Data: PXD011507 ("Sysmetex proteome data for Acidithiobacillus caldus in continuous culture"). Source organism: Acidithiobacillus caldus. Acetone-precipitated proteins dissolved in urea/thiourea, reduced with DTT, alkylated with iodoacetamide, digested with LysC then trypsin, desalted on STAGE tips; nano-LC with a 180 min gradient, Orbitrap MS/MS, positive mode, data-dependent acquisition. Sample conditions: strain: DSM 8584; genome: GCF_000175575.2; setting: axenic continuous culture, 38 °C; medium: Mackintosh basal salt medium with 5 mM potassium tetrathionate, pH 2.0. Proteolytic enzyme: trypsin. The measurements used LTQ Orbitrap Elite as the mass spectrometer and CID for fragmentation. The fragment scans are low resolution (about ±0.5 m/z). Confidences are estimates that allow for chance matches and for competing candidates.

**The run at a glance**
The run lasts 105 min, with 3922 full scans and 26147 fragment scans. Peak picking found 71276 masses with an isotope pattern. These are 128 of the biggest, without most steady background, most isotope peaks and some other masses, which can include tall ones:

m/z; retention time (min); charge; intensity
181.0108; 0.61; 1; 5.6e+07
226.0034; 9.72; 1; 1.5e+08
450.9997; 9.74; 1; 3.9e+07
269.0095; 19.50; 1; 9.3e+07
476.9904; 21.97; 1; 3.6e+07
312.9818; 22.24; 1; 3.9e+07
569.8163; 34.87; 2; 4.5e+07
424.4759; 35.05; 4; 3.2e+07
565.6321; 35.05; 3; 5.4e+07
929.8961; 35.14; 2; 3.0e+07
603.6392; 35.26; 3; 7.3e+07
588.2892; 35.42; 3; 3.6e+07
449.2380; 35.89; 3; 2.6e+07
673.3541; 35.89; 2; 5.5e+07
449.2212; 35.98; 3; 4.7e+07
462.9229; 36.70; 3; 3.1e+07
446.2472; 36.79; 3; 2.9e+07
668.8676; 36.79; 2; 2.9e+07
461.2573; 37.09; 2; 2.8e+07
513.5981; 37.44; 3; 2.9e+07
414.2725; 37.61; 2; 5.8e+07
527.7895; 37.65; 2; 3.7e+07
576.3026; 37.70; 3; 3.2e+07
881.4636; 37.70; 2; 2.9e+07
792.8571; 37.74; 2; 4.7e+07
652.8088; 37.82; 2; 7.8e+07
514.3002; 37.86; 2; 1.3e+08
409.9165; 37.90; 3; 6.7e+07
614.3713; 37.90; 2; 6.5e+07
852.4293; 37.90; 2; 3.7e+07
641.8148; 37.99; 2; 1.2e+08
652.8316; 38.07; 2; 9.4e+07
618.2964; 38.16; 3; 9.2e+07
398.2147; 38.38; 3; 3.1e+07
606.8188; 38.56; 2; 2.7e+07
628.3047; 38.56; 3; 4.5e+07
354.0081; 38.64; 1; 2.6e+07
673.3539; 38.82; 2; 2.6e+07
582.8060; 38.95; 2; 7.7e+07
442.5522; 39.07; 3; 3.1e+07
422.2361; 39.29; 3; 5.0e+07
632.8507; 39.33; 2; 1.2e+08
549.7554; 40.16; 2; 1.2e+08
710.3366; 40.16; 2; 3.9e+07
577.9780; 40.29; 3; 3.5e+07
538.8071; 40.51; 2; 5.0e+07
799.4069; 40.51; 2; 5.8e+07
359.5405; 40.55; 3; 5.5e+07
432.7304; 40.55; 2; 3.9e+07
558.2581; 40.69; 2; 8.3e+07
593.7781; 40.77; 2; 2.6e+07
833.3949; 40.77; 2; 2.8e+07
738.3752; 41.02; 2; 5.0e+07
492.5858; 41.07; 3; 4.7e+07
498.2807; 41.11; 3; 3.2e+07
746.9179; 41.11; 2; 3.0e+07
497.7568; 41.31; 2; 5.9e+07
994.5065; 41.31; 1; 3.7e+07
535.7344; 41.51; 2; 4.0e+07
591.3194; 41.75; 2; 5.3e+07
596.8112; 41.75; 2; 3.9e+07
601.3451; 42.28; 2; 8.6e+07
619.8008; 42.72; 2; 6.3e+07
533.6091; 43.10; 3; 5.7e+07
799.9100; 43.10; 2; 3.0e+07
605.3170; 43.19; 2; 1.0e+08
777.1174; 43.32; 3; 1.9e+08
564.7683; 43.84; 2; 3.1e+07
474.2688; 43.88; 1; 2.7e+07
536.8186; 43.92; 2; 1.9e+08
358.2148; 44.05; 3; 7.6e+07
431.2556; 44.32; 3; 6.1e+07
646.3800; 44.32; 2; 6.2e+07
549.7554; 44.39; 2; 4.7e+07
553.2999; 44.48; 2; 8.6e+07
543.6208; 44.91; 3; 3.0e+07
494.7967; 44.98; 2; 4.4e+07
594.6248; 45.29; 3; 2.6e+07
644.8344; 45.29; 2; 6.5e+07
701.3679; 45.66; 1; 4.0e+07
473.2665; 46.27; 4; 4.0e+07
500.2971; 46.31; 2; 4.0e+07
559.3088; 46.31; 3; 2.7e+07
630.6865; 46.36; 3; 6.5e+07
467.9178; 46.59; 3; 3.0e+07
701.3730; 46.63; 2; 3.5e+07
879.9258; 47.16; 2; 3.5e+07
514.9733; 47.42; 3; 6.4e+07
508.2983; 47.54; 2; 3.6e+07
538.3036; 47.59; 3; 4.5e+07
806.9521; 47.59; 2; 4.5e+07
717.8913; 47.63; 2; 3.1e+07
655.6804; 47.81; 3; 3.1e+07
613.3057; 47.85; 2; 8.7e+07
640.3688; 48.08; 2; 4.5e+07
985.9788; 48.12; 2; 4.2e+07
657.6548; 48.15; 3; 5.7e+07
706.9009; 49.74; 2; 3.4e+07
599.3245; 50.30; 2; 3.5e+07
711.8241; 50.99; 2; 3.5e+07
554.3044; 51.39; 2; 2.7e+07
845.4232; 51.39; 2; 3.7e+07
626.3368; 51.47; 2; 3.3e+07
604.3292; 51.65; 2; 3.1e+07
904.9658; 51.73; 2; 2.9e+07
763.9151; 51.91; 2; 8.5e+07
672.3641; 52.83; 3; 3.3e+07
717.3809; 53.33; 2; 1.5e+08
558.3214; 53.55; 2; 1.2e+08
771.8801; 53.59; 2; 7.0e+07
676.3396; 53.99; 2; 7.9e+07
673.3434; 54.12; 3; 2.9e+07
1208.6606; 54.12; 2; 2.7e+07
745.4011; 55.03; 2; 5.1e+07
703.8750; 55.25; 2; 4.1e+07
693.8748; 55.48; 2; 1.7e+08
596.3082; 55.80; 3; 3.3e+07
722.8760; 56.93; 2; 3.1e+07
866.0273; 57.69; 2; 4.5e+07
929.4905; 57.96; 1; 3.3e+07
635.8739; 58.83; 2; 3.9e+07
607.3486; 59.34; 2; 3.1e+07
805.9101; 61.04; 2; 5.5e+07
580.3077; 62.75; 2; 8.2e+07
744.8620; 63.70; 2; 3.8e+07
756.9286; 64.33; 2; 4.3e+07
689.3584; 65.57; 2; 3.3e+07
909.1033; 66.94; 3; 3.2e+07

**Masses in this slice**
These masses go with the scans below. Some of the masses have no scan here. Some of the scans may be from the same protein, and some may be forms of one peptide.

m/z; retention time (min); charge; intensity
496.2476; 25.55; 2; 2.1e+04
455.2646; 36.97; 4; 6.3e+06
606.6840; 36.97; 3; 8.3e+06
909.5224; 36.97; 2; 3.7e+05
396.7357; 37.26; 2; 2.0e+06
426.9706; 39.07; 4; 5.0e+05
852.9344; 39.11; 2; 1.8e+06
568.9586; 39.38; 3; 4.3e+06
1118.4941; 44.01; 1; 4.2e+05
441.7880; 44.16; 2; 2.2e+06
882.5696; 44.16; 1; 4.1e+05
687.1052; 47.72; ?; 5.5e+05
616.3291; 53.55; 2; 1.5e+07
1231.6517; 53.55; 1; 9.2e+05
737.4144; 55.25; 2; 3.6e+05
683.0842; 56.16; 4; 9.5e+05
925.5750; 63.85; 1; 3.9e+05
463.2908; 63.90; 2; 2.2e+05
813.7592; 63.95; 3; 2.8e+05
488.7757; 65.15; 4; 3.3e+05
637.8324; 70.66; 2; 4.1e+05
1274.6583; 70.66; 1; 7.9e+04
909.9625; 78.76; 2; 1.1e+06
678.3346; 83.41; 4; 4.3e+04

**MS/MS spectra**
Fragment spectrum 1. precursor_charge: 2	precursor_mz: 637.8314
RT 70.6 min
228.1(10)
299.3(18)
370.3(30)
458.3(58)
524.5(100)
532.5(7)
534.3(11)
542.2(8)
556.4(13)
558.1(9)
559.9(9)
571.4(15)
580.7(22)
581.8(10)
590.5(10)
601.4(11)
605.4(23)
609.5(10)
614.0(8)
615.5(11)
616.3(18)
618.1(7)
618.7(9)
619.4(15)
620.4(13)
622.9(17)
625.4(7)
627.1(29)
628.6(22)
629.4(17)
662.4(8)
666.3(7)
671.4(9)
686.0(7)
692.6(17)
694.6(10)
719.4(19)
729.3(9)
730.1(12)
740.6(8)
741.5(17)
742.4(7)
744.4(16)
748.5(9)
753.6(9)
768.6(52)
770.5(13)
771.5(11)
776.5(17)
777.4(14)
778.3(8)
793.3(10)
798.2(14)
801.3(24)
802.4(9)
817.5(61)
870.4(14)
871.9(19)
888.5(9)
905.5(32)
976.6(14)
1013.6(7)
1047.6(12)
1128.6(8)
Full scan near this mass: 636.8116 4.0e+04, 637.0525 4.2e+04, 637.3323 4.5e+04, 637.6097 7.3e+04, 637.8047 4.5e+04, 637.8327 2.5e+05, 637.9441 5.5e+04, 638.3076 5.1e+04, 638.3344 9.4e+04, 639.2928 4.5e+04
Fragment matches: 458.3: y4, 605.4: y5, 719.4: y6, 905.5: y7, 976.6: y8, 1047.6: y9, 524.5: y9++, 559.9: y10++, 228.1: b2, 299.3: b3, 370.3: b4, 556.4: b5, 817.5: b7, 1013.6: b9, 1128.6: b10, 888.5: y7-NH3
Candidate: (carb)-LAAAWNFPVDK, 90%
From: Ferritin (BAE27_14090, A0A1E7YYQ1)

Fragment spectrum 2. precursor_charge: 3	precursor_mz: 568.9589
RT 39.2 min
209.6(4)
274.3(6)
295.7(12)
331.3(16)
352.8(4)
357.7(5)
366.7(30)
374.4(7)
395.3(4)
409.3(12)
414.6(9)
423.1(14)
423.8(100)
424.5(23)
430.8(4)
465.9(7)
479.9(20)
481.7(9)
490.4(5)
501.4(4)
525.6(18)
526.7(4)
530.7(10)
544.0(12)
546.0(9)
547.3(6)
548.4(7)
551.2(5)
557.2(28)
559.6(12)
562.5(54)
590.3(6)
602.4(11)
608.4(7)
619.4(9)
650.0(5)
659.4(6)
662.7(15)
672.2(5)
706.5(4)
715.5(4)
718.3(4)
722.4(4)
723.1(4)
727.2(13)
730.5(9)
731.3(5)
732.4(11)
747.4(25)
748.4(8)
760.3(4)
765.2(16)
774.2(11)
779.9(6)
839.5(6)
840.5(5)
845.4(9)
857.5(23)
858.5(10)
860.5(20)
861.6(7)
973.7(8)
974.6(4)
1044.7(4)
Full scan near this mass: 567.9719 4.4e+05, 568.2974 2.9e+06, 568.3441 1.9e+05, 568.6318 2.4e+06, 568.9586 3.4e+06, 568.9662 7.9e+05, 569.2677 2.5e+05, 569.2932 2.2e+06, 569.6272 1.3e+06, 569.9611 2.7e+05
Fragment matches: 490.4: y4, 619.4: y5, 747.4: y6, 860.5: y7, 430.8: y7++, 973.7: y8, 1044.7: y9, 662.7: y12++, 727.2: y13++, 530.7: y14+++, 590.3: b5, 295.7: b5++, 331.3: b6++, 732.4: b7, 366.7: b7++, 845.4: b8, 423.1: b8++, 479.9: b9++, 544.0: b10++, 608.4: b11++, 715.5: b13++, 779.9: b14++, 730.5: y6-NH3, 731.3: y6-NH3 isotope, 748.4: y6 isotope, 861.6: y7 isotope, 974.6: y8 isotope
Candidate: DHEAHAAILQETIEK, 99%
From: Ferritin (BAE27_14090, A0A1E7YYQ1)

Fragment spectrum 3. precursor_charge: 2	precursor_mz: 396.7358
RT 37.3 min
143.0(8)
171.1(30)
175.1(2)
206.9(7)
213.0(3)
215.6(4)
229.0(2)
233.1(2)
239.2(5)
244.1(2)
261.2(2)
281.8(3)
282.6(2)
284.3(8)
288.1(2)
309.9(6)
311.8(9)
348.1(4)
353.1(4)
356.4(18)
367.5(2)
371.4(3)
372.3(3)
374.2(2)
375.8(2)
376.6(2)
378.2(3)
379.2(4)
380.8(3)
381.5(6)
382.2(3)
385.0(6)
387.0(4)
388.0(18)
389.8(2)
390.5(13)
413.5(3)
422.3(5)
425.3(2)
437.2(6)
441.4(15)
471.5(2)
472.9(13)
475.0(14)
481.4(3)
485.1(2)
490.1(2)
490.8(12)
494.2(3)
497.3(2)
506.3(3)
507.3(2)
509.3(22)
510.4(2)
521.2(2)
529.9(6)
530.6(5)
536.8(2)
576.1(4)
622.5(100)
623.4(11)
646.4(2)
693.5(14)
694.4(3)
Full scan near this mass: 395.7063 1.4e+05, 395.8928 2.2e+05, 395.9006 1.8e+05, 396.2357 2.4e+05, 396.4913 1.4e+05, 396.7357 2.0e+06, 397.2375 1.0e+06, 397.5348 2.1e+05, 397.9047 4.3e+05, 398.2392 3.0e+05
Fragment matches: 422.3: y3, 509.3: y4, 622.5: y5, 311.8: y5++, 693.5: y6, 171.1: b2, 284.3: b3, 371.4: b4, 646.4: b6, 143.0: a2, 388.0: parent-H2O++, 510.4: y4 isotope, 623.4: y5 isotope, 694.4: y6 isotope
Candidate: VALSFQK, 99%
From: Ferritin (BAE27_14090, A0A1E7YYQ1)

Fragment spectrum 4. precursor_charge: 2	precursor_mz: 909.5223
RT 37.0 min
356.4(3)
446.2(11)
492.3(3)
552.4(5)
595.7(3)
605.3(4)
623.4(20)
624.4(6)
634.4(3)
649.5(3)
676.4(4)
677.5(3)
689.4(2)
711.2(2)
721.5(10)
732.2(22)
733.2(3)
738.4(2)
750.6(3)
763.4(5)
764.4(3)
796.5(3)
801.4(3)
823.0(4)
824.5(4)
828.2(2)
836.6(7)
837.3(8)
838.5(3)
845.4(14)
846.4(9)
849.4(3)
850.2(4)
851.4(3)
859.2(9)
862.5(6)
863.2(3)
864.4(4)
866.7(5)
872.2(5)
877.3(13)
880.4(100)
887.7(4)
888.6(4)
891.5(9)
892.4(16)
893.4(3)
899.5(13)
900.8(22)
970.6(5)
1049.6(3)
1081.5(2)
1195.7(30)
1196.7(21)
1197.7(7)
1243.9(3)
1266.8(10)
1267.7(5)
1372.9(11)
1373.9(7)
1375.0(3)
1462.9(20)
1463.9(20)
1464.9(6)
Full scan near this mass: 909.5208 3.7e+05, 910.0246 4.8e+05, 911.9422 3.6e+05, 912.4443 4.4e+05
Fragment matches: 446.2: y4, 689.4: y6, 899.5: y8, 970.6: y9, 1195.7: y11, 1266.8: y12, 1462.9: y14, 732.2: y14++, 824.5: y16++, 356.4: b4, 552.4: b6, 623.4: b7, 1243.9: b13, 1372.9: b14, 605.3: b7-H2O, 891.5: a10, 900.8: parent-H2O++, 624.4: b7 isotope, 1196.7: y11 isotope, 1267.7: y12 isotope, 1373.9: b14 isotope, 1463.9: y14 isotope
Candidate: LGGKPVAPKAPLNEPMAK, 99%
From: Ferritin (BAE27_14090, A0A1E7YYQ1)

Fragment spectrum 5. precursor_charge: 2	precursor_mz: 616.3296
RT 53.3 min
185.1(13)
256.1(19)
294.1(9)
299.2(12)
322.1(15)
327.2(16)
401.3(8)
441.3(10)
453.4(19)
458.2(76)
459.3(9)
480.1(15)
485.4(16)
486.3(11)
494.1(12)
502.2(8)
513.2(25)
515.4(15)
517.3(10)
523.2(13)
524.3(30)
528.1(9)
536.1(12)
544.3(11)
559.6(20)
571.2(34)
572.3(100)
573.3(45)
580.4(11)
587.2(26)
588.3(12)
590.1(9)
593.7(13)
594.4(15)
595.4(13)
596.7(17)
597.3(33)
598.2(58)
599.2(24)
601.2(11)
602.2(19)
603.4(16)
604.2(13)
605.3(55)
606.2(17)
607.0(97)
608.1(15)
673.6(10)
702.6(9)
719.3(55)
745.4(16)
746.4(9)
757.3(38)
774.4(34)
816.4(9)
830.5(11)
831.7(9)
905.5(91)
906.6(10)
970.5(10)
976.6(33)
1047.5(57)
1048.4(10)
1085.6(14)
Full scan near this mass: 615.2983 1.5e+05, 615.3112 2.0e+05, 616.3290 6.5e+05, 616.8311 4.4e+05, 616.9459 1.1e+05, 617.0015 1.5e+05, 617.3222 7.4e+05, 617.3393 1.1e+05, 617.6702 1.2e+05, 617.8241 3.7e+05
Against scan 1, the neutral mass is about 43.00 Da lighter. Recurring here: scan 1's y4, y5, y6, y7, y8, y9 and y9++. Moved by the same mass: scan 1's b2 to 185.1, b3 to 256.1, b4 to 327.2, b5 to 513.2, b7 to 774.4.
Fragment matches: 458.2: y4, 605.3: y5, 719.3: y6, 905.5: y7, 453.4: y7++, 976.6: y8, 1047.5: y9, 524.3: y9++, 185.1: b2, 256.1: b3, 327.2: b4, 513.2: b5, 774.4: b7, 970.5: b9, 1085.6: b10, 757.3: b7-NH3, 299.2: a4, 607.0: parent-H2O++, 459.3: y4 isotope, 606.2: y5 isotope, 906.6: y7 isotope, 1048.4: y9 isotope
Candidate: LAAAWNFPVDK, 99%
From: Ferritin (BAE27_14090, A0A1E7YYQ1)

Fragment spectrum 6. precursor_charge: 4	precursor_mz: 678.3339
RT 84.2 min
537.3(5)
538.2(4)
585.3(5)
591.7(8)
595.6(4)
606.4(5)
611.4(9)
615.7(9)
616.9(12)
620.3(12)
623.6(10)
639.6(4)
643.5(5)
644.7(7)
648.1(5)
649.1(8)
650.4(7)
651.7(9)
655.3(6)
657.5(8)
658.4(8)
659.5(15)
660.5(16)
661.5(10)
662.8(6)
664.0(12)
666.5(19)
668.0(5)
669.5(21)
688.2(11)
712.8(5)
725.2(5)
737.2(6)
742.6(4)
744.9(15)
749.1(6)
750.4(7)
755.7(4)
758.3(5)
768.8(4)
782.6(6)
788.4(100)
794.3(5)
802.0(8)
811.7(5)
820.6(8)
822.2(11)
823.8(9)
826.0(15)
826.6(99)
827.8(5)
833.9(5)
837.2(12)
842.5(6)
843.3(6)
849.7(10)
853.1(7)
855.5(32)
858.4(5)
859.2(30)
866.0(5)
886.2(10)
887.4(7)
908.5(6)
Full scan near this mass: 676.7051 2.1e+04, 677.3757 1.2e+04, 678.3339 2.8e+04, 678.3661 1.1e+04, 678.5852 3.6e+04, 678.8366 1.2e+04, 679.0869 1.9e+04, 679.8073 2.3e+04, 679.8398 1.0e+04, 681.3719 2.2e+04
Fragment matches: 837.2: y15++, 788.4: y22+++, 826.6: y23+++, 688.2: b6 or y12++, 855.5: y7-H2O or y24+++
Candidate: FSNPELAHAAANIEGDEAMHFAVLR, 90%
From: Ferritin (BAE27_14090, A0A1E7YYQ1)

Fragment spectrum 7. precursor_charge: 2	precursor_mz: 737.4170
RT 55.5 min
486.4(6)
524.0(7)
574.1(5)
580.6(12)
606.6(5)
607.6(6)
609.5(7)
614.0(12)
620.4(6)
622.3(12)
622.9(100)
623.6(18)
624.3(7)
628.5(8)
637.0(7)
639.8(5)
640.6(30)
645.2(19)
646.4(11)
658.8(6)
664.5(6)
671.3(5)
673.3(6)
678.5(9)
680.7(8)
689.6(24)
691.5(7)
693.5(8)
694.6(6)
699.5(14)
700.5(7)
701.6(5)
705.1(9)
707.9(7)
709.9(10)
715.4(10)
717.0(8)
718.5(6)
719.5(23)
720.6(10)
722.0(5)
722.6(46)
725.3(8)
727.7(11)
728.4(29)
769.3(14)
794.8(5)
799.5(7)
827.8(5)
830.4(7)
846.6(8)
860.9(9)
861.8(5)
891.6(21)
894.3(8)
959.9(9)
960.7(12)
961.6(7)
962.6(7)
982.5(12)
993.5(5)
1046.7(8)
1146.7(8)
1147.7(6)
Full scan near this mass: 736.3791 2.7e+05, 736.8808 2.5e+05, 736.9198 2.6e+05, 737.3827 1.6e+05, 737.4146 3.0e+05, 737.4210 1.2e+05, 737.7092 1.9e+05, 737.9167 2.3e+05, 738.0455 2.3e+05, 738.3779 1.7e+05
Fragment matches: 699.5: y6, 846.6: y7, 628.5: b6, 486.4: y4-NH3, 728.4: parent-H2O++, 700.5: y6 isotope
Candidate: LAAAWN(deam)FPVDKLK, 50% / LAAAWNFPVDKLK picked at isotope +1, 30%
Deamidation and a 13C precursor both add about 1 Da.
From: Ferritin (BAE27_14090, A0A1E7YYQ1), if the peptide is right

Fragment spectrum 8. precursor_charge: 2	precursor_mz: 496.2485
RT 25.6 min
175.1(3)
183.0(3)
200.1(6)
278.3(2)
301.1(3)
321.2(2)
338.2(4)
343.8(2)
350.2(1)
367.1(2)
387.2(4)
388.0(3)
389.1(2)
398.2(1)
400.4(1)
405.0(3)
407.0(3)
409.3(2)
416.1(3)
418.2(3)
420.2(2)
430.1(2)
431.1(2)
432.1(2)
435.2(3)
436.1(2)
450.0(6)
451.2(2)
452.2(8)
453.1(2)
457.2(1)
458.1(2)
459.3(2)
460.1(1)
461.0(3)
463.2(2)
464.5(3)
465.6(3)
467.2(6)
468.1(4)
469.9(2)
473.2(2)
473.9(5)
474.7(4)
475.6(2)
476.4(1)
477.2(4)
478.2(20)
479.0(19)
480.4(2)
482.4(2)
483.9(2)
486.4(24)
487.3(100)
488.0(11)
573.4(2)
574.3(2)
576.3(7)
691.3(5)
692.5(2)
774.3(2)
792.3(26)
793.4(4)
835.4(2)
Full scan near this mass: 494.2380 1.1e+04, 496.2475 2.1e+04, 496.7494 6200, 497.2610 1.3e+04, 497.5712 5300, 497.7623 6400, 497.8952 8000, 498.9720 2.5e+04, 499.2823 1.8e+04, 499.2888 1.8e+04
Fragment matches: 576.3: y5, 691.3: y6, 792.3: y7, 301.1: b3, 416.1: b4, 183.0: b2-NH3, 487.3: parent-H2O++, 488.0: parent-NH3++, 692.5: y6 isotope, 793.4: y7 isotope
Candidate: AQTDPNFAK, 85%
From: DUF4168 domain-containing protein (BAE27_08945, A0A1E7YWC1)

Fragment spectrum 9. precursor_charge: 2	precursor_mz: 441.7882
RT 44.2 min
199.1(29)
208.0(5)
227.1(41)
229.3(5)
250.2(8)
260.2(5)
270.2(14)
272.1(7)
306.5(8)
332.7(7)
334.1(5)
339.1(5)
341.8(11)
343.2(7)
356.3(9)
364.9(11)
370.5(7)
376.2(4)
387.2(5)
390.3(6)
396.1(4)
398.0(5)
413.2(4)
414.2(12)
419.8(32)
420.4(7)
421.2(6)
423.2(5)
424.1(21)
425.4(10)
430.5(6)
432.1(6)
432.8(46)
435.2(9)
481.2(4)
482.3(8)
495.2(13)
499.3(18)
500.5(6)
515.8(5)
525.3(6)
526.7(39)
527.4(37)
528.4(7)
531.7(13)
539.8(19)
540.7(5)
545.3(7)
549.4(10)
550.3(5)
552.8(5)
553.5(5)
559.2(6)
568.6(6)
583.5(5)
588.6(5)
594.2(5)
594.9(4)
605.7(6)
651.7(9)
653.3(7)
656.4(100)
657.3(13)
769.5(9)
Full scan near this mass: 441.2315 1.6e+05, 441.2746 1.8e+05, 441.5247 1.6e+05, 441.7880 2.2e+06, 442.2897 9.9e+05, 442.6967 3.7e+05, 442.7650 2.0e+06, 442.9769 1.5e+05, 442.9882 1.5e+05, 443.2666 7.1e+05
Fragment matches: 260.2: y2, 527.4: y5, 656.4: y6, 769.5: y7, 227.1: b2, 356.3: b3, 435.2: b4-H2O, 199.1: a2, 432.8: parent-H2O++, 528.4: y5 isotope, 657.3: y6 isotope
Candidate: LLEPAVLK, 98%
From: Ferritin (BAE27_14090, A0A1E7YYQ1)

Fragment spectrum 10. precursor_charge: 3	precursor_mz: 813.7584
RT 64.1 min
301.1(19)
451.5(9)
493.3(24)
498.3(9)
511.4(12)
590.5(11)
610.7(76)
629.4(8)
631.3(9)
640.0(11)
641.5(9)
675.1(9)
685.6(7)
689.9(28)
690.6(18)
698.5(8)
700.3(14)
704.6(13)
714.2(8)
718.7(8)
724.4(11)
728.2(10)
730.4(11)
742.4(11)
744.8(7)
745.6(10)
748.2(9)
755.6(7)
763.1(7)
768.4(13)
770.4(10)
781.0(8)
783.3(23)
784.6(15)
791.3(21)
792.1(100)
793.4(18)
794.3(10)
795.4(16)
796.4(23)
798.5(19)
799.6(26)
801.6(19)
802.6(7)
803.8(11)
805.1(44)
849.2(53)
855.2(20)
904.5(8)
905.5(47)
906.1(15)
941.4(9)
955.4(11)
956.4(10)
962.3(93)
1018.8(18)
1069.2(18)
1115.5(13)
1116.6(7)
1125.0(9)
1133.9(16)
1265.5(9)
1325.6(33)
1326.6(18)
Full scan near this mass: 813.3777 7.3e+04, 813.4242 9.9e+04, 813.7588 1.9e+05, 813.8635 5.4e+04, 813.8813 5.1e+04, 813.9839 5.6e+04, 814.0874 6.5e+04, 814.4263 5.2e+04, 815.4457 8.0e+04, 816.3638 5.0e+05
Fragment matches: no assignments
Candidate: no peptide assigned

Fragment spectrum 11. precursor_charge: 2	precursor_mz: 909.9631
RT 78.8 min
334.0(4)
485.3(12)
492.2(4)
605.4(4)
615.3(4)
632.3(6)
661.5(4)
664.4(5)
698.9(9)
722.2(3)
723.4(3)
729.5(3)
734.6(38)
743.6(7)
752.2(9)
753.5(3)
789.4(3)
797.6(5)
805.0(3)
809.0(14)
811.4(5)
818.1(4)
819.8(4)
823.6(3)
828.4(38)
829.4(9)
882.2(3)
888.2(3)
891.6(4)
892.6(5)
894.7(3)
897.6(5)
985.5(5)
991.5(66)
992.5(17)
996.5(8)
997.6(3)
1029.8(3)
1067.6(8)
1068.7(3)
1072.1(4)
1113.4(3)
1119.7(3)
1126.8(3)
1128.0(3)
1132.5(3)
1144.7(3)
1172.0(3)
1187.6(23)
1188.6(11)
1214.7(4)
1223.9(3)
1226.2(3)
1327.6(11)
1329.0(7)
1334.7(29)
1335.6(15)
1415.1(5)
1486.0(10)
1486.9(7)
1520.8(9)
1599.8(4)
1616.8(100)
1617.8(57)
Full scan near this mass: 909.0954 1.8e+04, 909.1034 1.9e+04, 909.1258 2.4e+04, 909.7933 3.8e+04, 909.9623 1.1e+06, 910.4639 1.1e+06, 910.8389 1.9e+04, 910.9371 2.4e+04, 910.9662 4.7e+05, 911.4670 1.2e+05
Fragment matches: 334.0: y3, 492.2: y5, 605.4: y6, 752.2: y7, 991.5: y10, 1187.6: y12, 1334.7: y13, 1520.8: y15, 485.3: b5, 632.3: b6, 828.4: b8, 996.5: b10, 1067.6: b11, 1214.7: b12, 1327.6: b13, 1616.8: b16, 615.3: b6-NH3, 811.4: b8-NH3, 1599.8: b16-NH3, 897.6: a9, 829.4: b8 isotope, 992.5: y10 isotope, 997.6: b10 isotope, 1068.7: b11 isotope, 1188.6: y12 isotope, 1335.6: y13 isotope, 1617.8: b16 isotope
Candidate: NALGEFPVPAAFISAMPS, 99%
From: Ferritin (BAE27_14090, A0A1E7YYQ1)

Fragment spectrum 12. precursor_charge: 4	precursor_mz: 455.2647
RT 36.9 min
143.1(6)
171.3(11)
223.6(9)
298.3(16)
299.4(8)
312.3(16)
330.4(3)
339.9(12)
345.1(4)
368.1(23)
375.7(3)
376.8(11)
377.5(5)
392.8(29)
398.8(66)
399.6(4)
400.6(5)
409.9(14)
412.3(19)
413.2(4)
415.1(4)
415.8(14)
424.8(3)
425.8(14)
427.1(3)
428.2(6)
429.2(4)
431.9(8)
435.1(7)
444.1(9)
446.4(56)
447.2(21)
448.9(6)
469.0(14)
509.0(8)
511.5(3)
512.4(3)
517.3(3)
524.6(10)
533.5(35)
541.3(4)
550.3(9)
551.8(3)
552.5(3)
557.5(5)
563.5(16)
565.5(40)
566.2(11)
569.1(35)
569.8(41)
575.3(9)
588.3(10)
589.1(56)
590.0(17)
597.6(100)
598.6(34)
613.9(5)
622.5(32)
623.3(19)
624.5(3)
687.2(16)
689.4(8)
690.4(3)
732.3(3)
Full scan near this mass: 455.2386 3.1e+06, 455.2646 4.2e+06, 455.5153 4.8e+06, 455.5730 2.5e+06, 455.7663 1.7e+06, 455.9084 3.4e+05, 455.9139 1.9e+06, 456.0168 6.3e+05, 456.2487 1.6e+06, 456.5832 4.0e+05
The same neutral mass as scan 4, in a different charge state and at about the same time. Shared peaks include scan 4's b6, y4 and y6.
Fragment matches: 446.4: y4, 223.6: y4++, 575.3: y5, 689.4: y6, 569.1: y17+++, 171.3: b2, 552.5: b6, 312.3: b7++, 424.8: b9++, 509.0: b11++, 565.5: b12++, 622.5: b13++, 687.2: b14++, 428.2: y4-H2O, 143.1: a2, 550.3: y16+++ or y10++, 447.2: y4 isotope, 690.4: y6 isotope
Candidate: LGGKPVAPKAPLNEPMAK, 99%
From: Ferritin (BAE27_14090, A0A1E7YYQ1)

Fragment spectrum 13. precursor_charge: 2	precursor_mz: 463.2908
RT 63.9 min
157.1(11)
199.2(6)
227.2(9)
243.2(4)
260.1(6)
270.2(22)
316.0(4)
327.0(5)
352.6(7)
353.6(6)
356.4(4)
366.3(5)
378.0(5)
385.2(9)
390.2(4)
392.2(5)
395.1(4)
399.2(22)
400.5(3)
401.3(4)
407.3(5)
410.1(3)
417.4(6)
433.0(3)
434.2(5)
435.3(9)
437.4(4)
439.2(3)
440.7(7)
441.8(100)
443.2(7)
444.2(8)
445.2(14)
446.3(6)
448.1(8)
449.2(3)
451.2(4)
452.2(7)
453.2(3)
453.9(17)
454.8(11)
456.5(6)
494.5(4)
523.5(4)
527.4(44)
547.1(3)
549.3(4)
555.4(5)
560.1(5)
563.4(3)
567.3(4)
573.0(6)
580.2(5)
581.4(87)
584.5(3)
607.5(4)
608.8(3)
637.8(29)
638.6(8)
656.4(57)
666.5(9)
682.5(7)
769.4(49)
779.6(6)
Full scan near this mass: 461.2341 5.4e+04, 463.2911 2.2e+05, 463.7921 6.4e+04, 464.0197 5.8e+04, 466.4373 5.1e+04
Relative to scan 9, the neutral mass is about 43.01 Da heavier. Recurring here: scan 9's y2, y5, y6 and y7. Shifted by that mass: that scan's b2 to 270.2, b3 to 399.2.
Fragment matches: 260.1: y2, 527.4: y5, 656.4: y6, 769.4: y7, 385.2: y7++, 157.1: b1, 270.2: b2, 399.2: b3, 567.3: b5, 666.5: b6, 779.6: b7, 243.2: y2-NH3, 549.3: b5-H2O
Candidate: (carb)-LLEPAVLK, 85%
From: Ferritin (BAE27_14090, A0A1E7YYQ1)

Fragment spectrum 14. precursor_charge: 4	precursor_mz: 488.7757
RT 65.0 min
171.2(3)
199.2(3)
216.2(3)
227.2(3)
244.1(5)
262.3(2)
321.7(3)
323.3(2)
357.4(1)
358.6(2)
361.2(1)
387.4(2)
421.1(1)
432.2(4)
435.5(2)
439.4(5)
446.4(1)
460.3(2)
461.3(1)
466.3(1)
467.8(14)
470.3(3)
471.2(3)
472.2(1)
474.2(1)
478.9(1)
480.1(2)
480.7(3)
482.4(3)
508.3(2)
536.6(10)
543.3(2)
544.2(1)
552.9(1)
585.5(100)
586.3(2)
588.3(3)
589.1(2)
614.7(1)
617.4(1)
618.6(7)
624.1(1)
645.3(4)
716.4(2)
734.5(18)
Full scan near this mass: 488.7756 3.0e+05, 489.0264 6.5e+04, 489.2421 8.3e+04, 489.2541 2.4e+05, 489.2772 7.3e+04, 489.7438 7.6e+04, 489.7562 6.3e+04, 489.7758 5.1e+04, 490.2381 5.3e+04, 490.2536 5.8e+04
Fragment matches: no assignments
Candidate: unassigned

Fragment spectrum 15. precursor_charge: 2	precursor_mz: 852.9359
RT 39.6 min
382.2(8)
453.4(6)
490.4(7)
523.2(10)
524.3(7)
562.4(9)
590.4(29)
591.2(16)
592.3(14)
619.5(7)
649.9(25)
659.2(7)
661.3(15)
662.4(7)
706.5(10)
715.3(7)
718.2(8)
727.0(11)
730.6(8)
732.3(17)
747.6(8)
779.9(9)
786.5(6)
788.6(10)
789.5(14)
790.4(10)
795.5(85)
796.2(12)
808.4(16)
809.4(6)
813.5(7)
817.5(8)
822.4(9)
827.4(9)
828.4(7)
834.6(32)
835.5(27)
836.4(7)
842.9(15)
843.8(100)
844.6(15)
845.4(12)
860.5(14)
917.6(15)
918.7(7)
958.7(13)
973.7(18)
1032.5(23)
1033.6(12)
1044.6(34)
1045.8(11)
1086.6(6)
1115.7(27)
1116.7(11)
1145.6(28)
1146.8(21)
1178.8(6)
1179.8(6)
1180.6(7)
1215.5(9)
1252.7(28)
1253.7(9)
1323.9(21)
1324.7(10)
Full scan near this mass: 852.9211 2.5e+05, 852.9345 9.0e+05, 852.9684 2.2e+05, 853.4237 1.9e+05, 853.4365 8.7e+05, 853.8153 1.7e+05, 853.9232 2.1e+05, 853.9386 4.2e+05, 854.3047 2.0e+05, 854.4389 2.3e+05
Same neutral mass as scan 2, at another charge and at about the same time. Recurring here: that scan's b14++, y4, y5, y6, y7, y8, y9 and y13++.
Fragment matches: 490.4: y4, 619.5: y5, 747.6: y6, 860.5: y7, 973.7: y8, 1044.6: y9, 1115.7: y10, 1252.7: y11, 1323.9: y12, 727.0: y13++, 795.5: y14++, 382.2: b3, 453.4: b4, 590.4: b5, 661.3: b6, 732.3: b7, 1086.6: b10, 1215.5: b11, 779.9: b14++, 730.6: y6-NH3, 786.5: y14-H2O++, 827.4: b8-H2O, 817.5: a8, 843.8: parent-H2O++, 1045.8: y9 isotope, 1116.7: y10 isotope, 1253.7: y11 isotope
Candidate: DHEAHAAILQETIEK, 99%
From: Ferritin (BAE27_14090, A0A1E7YYQ1)

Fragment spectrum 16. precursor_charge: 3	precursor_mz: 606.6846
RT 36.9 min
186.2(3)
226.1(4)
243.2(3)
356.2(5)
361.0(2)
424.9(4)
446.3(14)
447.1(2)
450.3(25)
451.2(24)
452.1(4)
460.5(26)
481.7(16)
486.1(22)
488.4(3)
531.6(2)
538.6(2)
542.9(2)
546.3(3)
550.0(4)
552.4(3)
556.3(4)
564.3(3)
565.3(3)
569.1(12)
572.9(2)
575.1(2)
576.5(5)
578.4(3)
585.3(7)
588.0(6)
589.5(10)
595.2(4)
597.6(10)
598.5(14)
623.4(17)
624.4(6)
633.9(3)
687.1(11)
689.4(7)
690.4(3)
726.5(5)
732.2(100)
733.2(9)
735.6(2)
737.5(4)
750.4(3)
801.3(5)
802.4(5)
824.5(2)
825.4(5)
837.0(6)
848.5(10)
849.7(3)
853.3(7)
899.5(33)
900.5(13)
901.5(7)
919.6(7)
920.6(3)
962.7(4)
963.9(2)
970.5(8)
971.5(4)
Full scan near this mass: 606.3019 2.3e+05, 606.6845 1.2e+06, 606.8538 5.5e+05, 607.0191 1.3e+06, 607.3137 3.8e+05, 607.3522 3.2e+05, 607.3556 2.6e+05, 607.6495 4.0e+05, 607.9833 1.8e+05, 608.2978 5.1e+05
Same neutral mass as scan 4, at another charge and at about the same time. The peaks in common include scan 4's b6, b7, y4, y6, y8, y9, y14++ and y16++.
Fragment matches: 446.3: y4, 689.4: y6, 899.5: y8, 970.5: y9, 486.1: y9++, 598.5: y11++, 633.9: y12++, 732.2: y14++, 824.5: y16++, 569.1: y17+++, 356.2: b4, 552.4: b6, 623.4: b7, 848.5: b9, 424.9: b9++, 919.6: b10, 460.5: b10++, 687.1: b14++, 735.6: b15++, 589.5: y11-H2O++, 447.1: y4 isotope, 624.4: b7 isotope, 690.4: y6 isotope, 849.7: b9 isotope, 900.5: y8 isotope, 920.6: b10 isotope, 971.5: y9 isotope
Candidate: LGGKPVAPKAPLNEPMAK, 99%
From: Ferritin (BAE27_14090, A0A1E7YYQ1)

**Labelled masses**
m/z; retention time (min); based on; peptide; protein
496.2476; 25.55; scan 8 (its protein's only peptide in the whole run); AQTDPNFAK; DUF4168 domain-containing protein (A0A1E7YWC1) (rests on one peptide)
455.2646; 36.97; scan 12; LGGKPVAPKAPLNEPMAK; Ferritin (A0A1E7YYQ1)
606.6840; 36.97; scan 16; LGGKPVAPKAPLNEPMAK; Ferritin (A0A1E7YYQ1)
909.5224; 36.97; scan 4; LGGKPVAPKAPLNEPMAK; Ferritin (A0A1E7YYQ1)
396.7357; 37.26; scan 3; VALSFQK; Ferritin (A0A1E7YYQ1)
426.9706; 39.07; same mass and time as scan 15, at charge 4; DHEAHAAILQETIEK; Ferritin (A0A1E7YYQ1)
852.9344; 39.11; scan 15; DHEAHAAILQETIEK; Ferritin (A0A1E7YYQ1)
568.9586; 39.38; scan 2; DHEAHAAILQETIEK; Ferritin (A0A1E7YYQ1)
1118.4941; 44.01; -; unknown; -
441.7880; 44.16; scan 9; LLEPAVLK; Ferritin (A0A1E7YYQ1)
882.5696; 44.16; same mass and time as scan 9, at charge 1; LLEPAVLK; Ferritin (A0A1E7YYQ1)
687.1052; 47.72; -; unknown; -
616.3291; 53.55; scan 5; LAAAWNFPVDK; Ferritin (A0A1E7YYQ1)
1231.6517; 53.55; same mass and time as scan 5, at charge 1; LAAAWNFPVDK; Ferritin (A0A1E7YYQ1)
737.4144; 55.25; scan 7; LAAAWN(deam)FPVDKLK (only a guess); Ferritin (A0A1E7YYQ1), if the peptide is right
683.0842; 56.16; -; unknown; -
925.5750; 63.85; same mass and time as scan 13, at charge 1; (carb)-LLEPAVLK; Ferritin (A0A1E7YYQ1)
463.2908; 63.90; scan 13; (carb)-LLEPAVLK; Ferritin (A0A1E7YYQ1)
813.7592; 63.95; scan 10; unknown; -
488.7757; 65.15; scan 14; unknown; -
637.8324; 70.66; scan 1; (carb)-LAAAWNFPVDK; Ferritin (A0A1E7YYQ1)
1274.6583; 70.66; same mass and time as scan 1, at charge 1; (carb)-LAAAWNFPVDK; Ferritin (A0A1E7YYQ1)
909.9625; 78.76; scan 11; NALGEFPVPAAFISAMPS; Ferritin (A0A1E7YYQ1)
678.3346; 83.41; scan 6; FSNPELAHAAANIEGDEAMHFAVLR; Ferritin (A0A1E7YYQ1)

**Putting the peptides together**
- Scans 1, 2, 3, 4, 5, 6, 9, 11, 12, 13, 15 and 16: 7 peptides of Ferritin (BAE27_14090, A0A1E7YYQ1). These scans cover residues 81-139 and 168-210 of its 210 residues. Scan 7 may belong here too.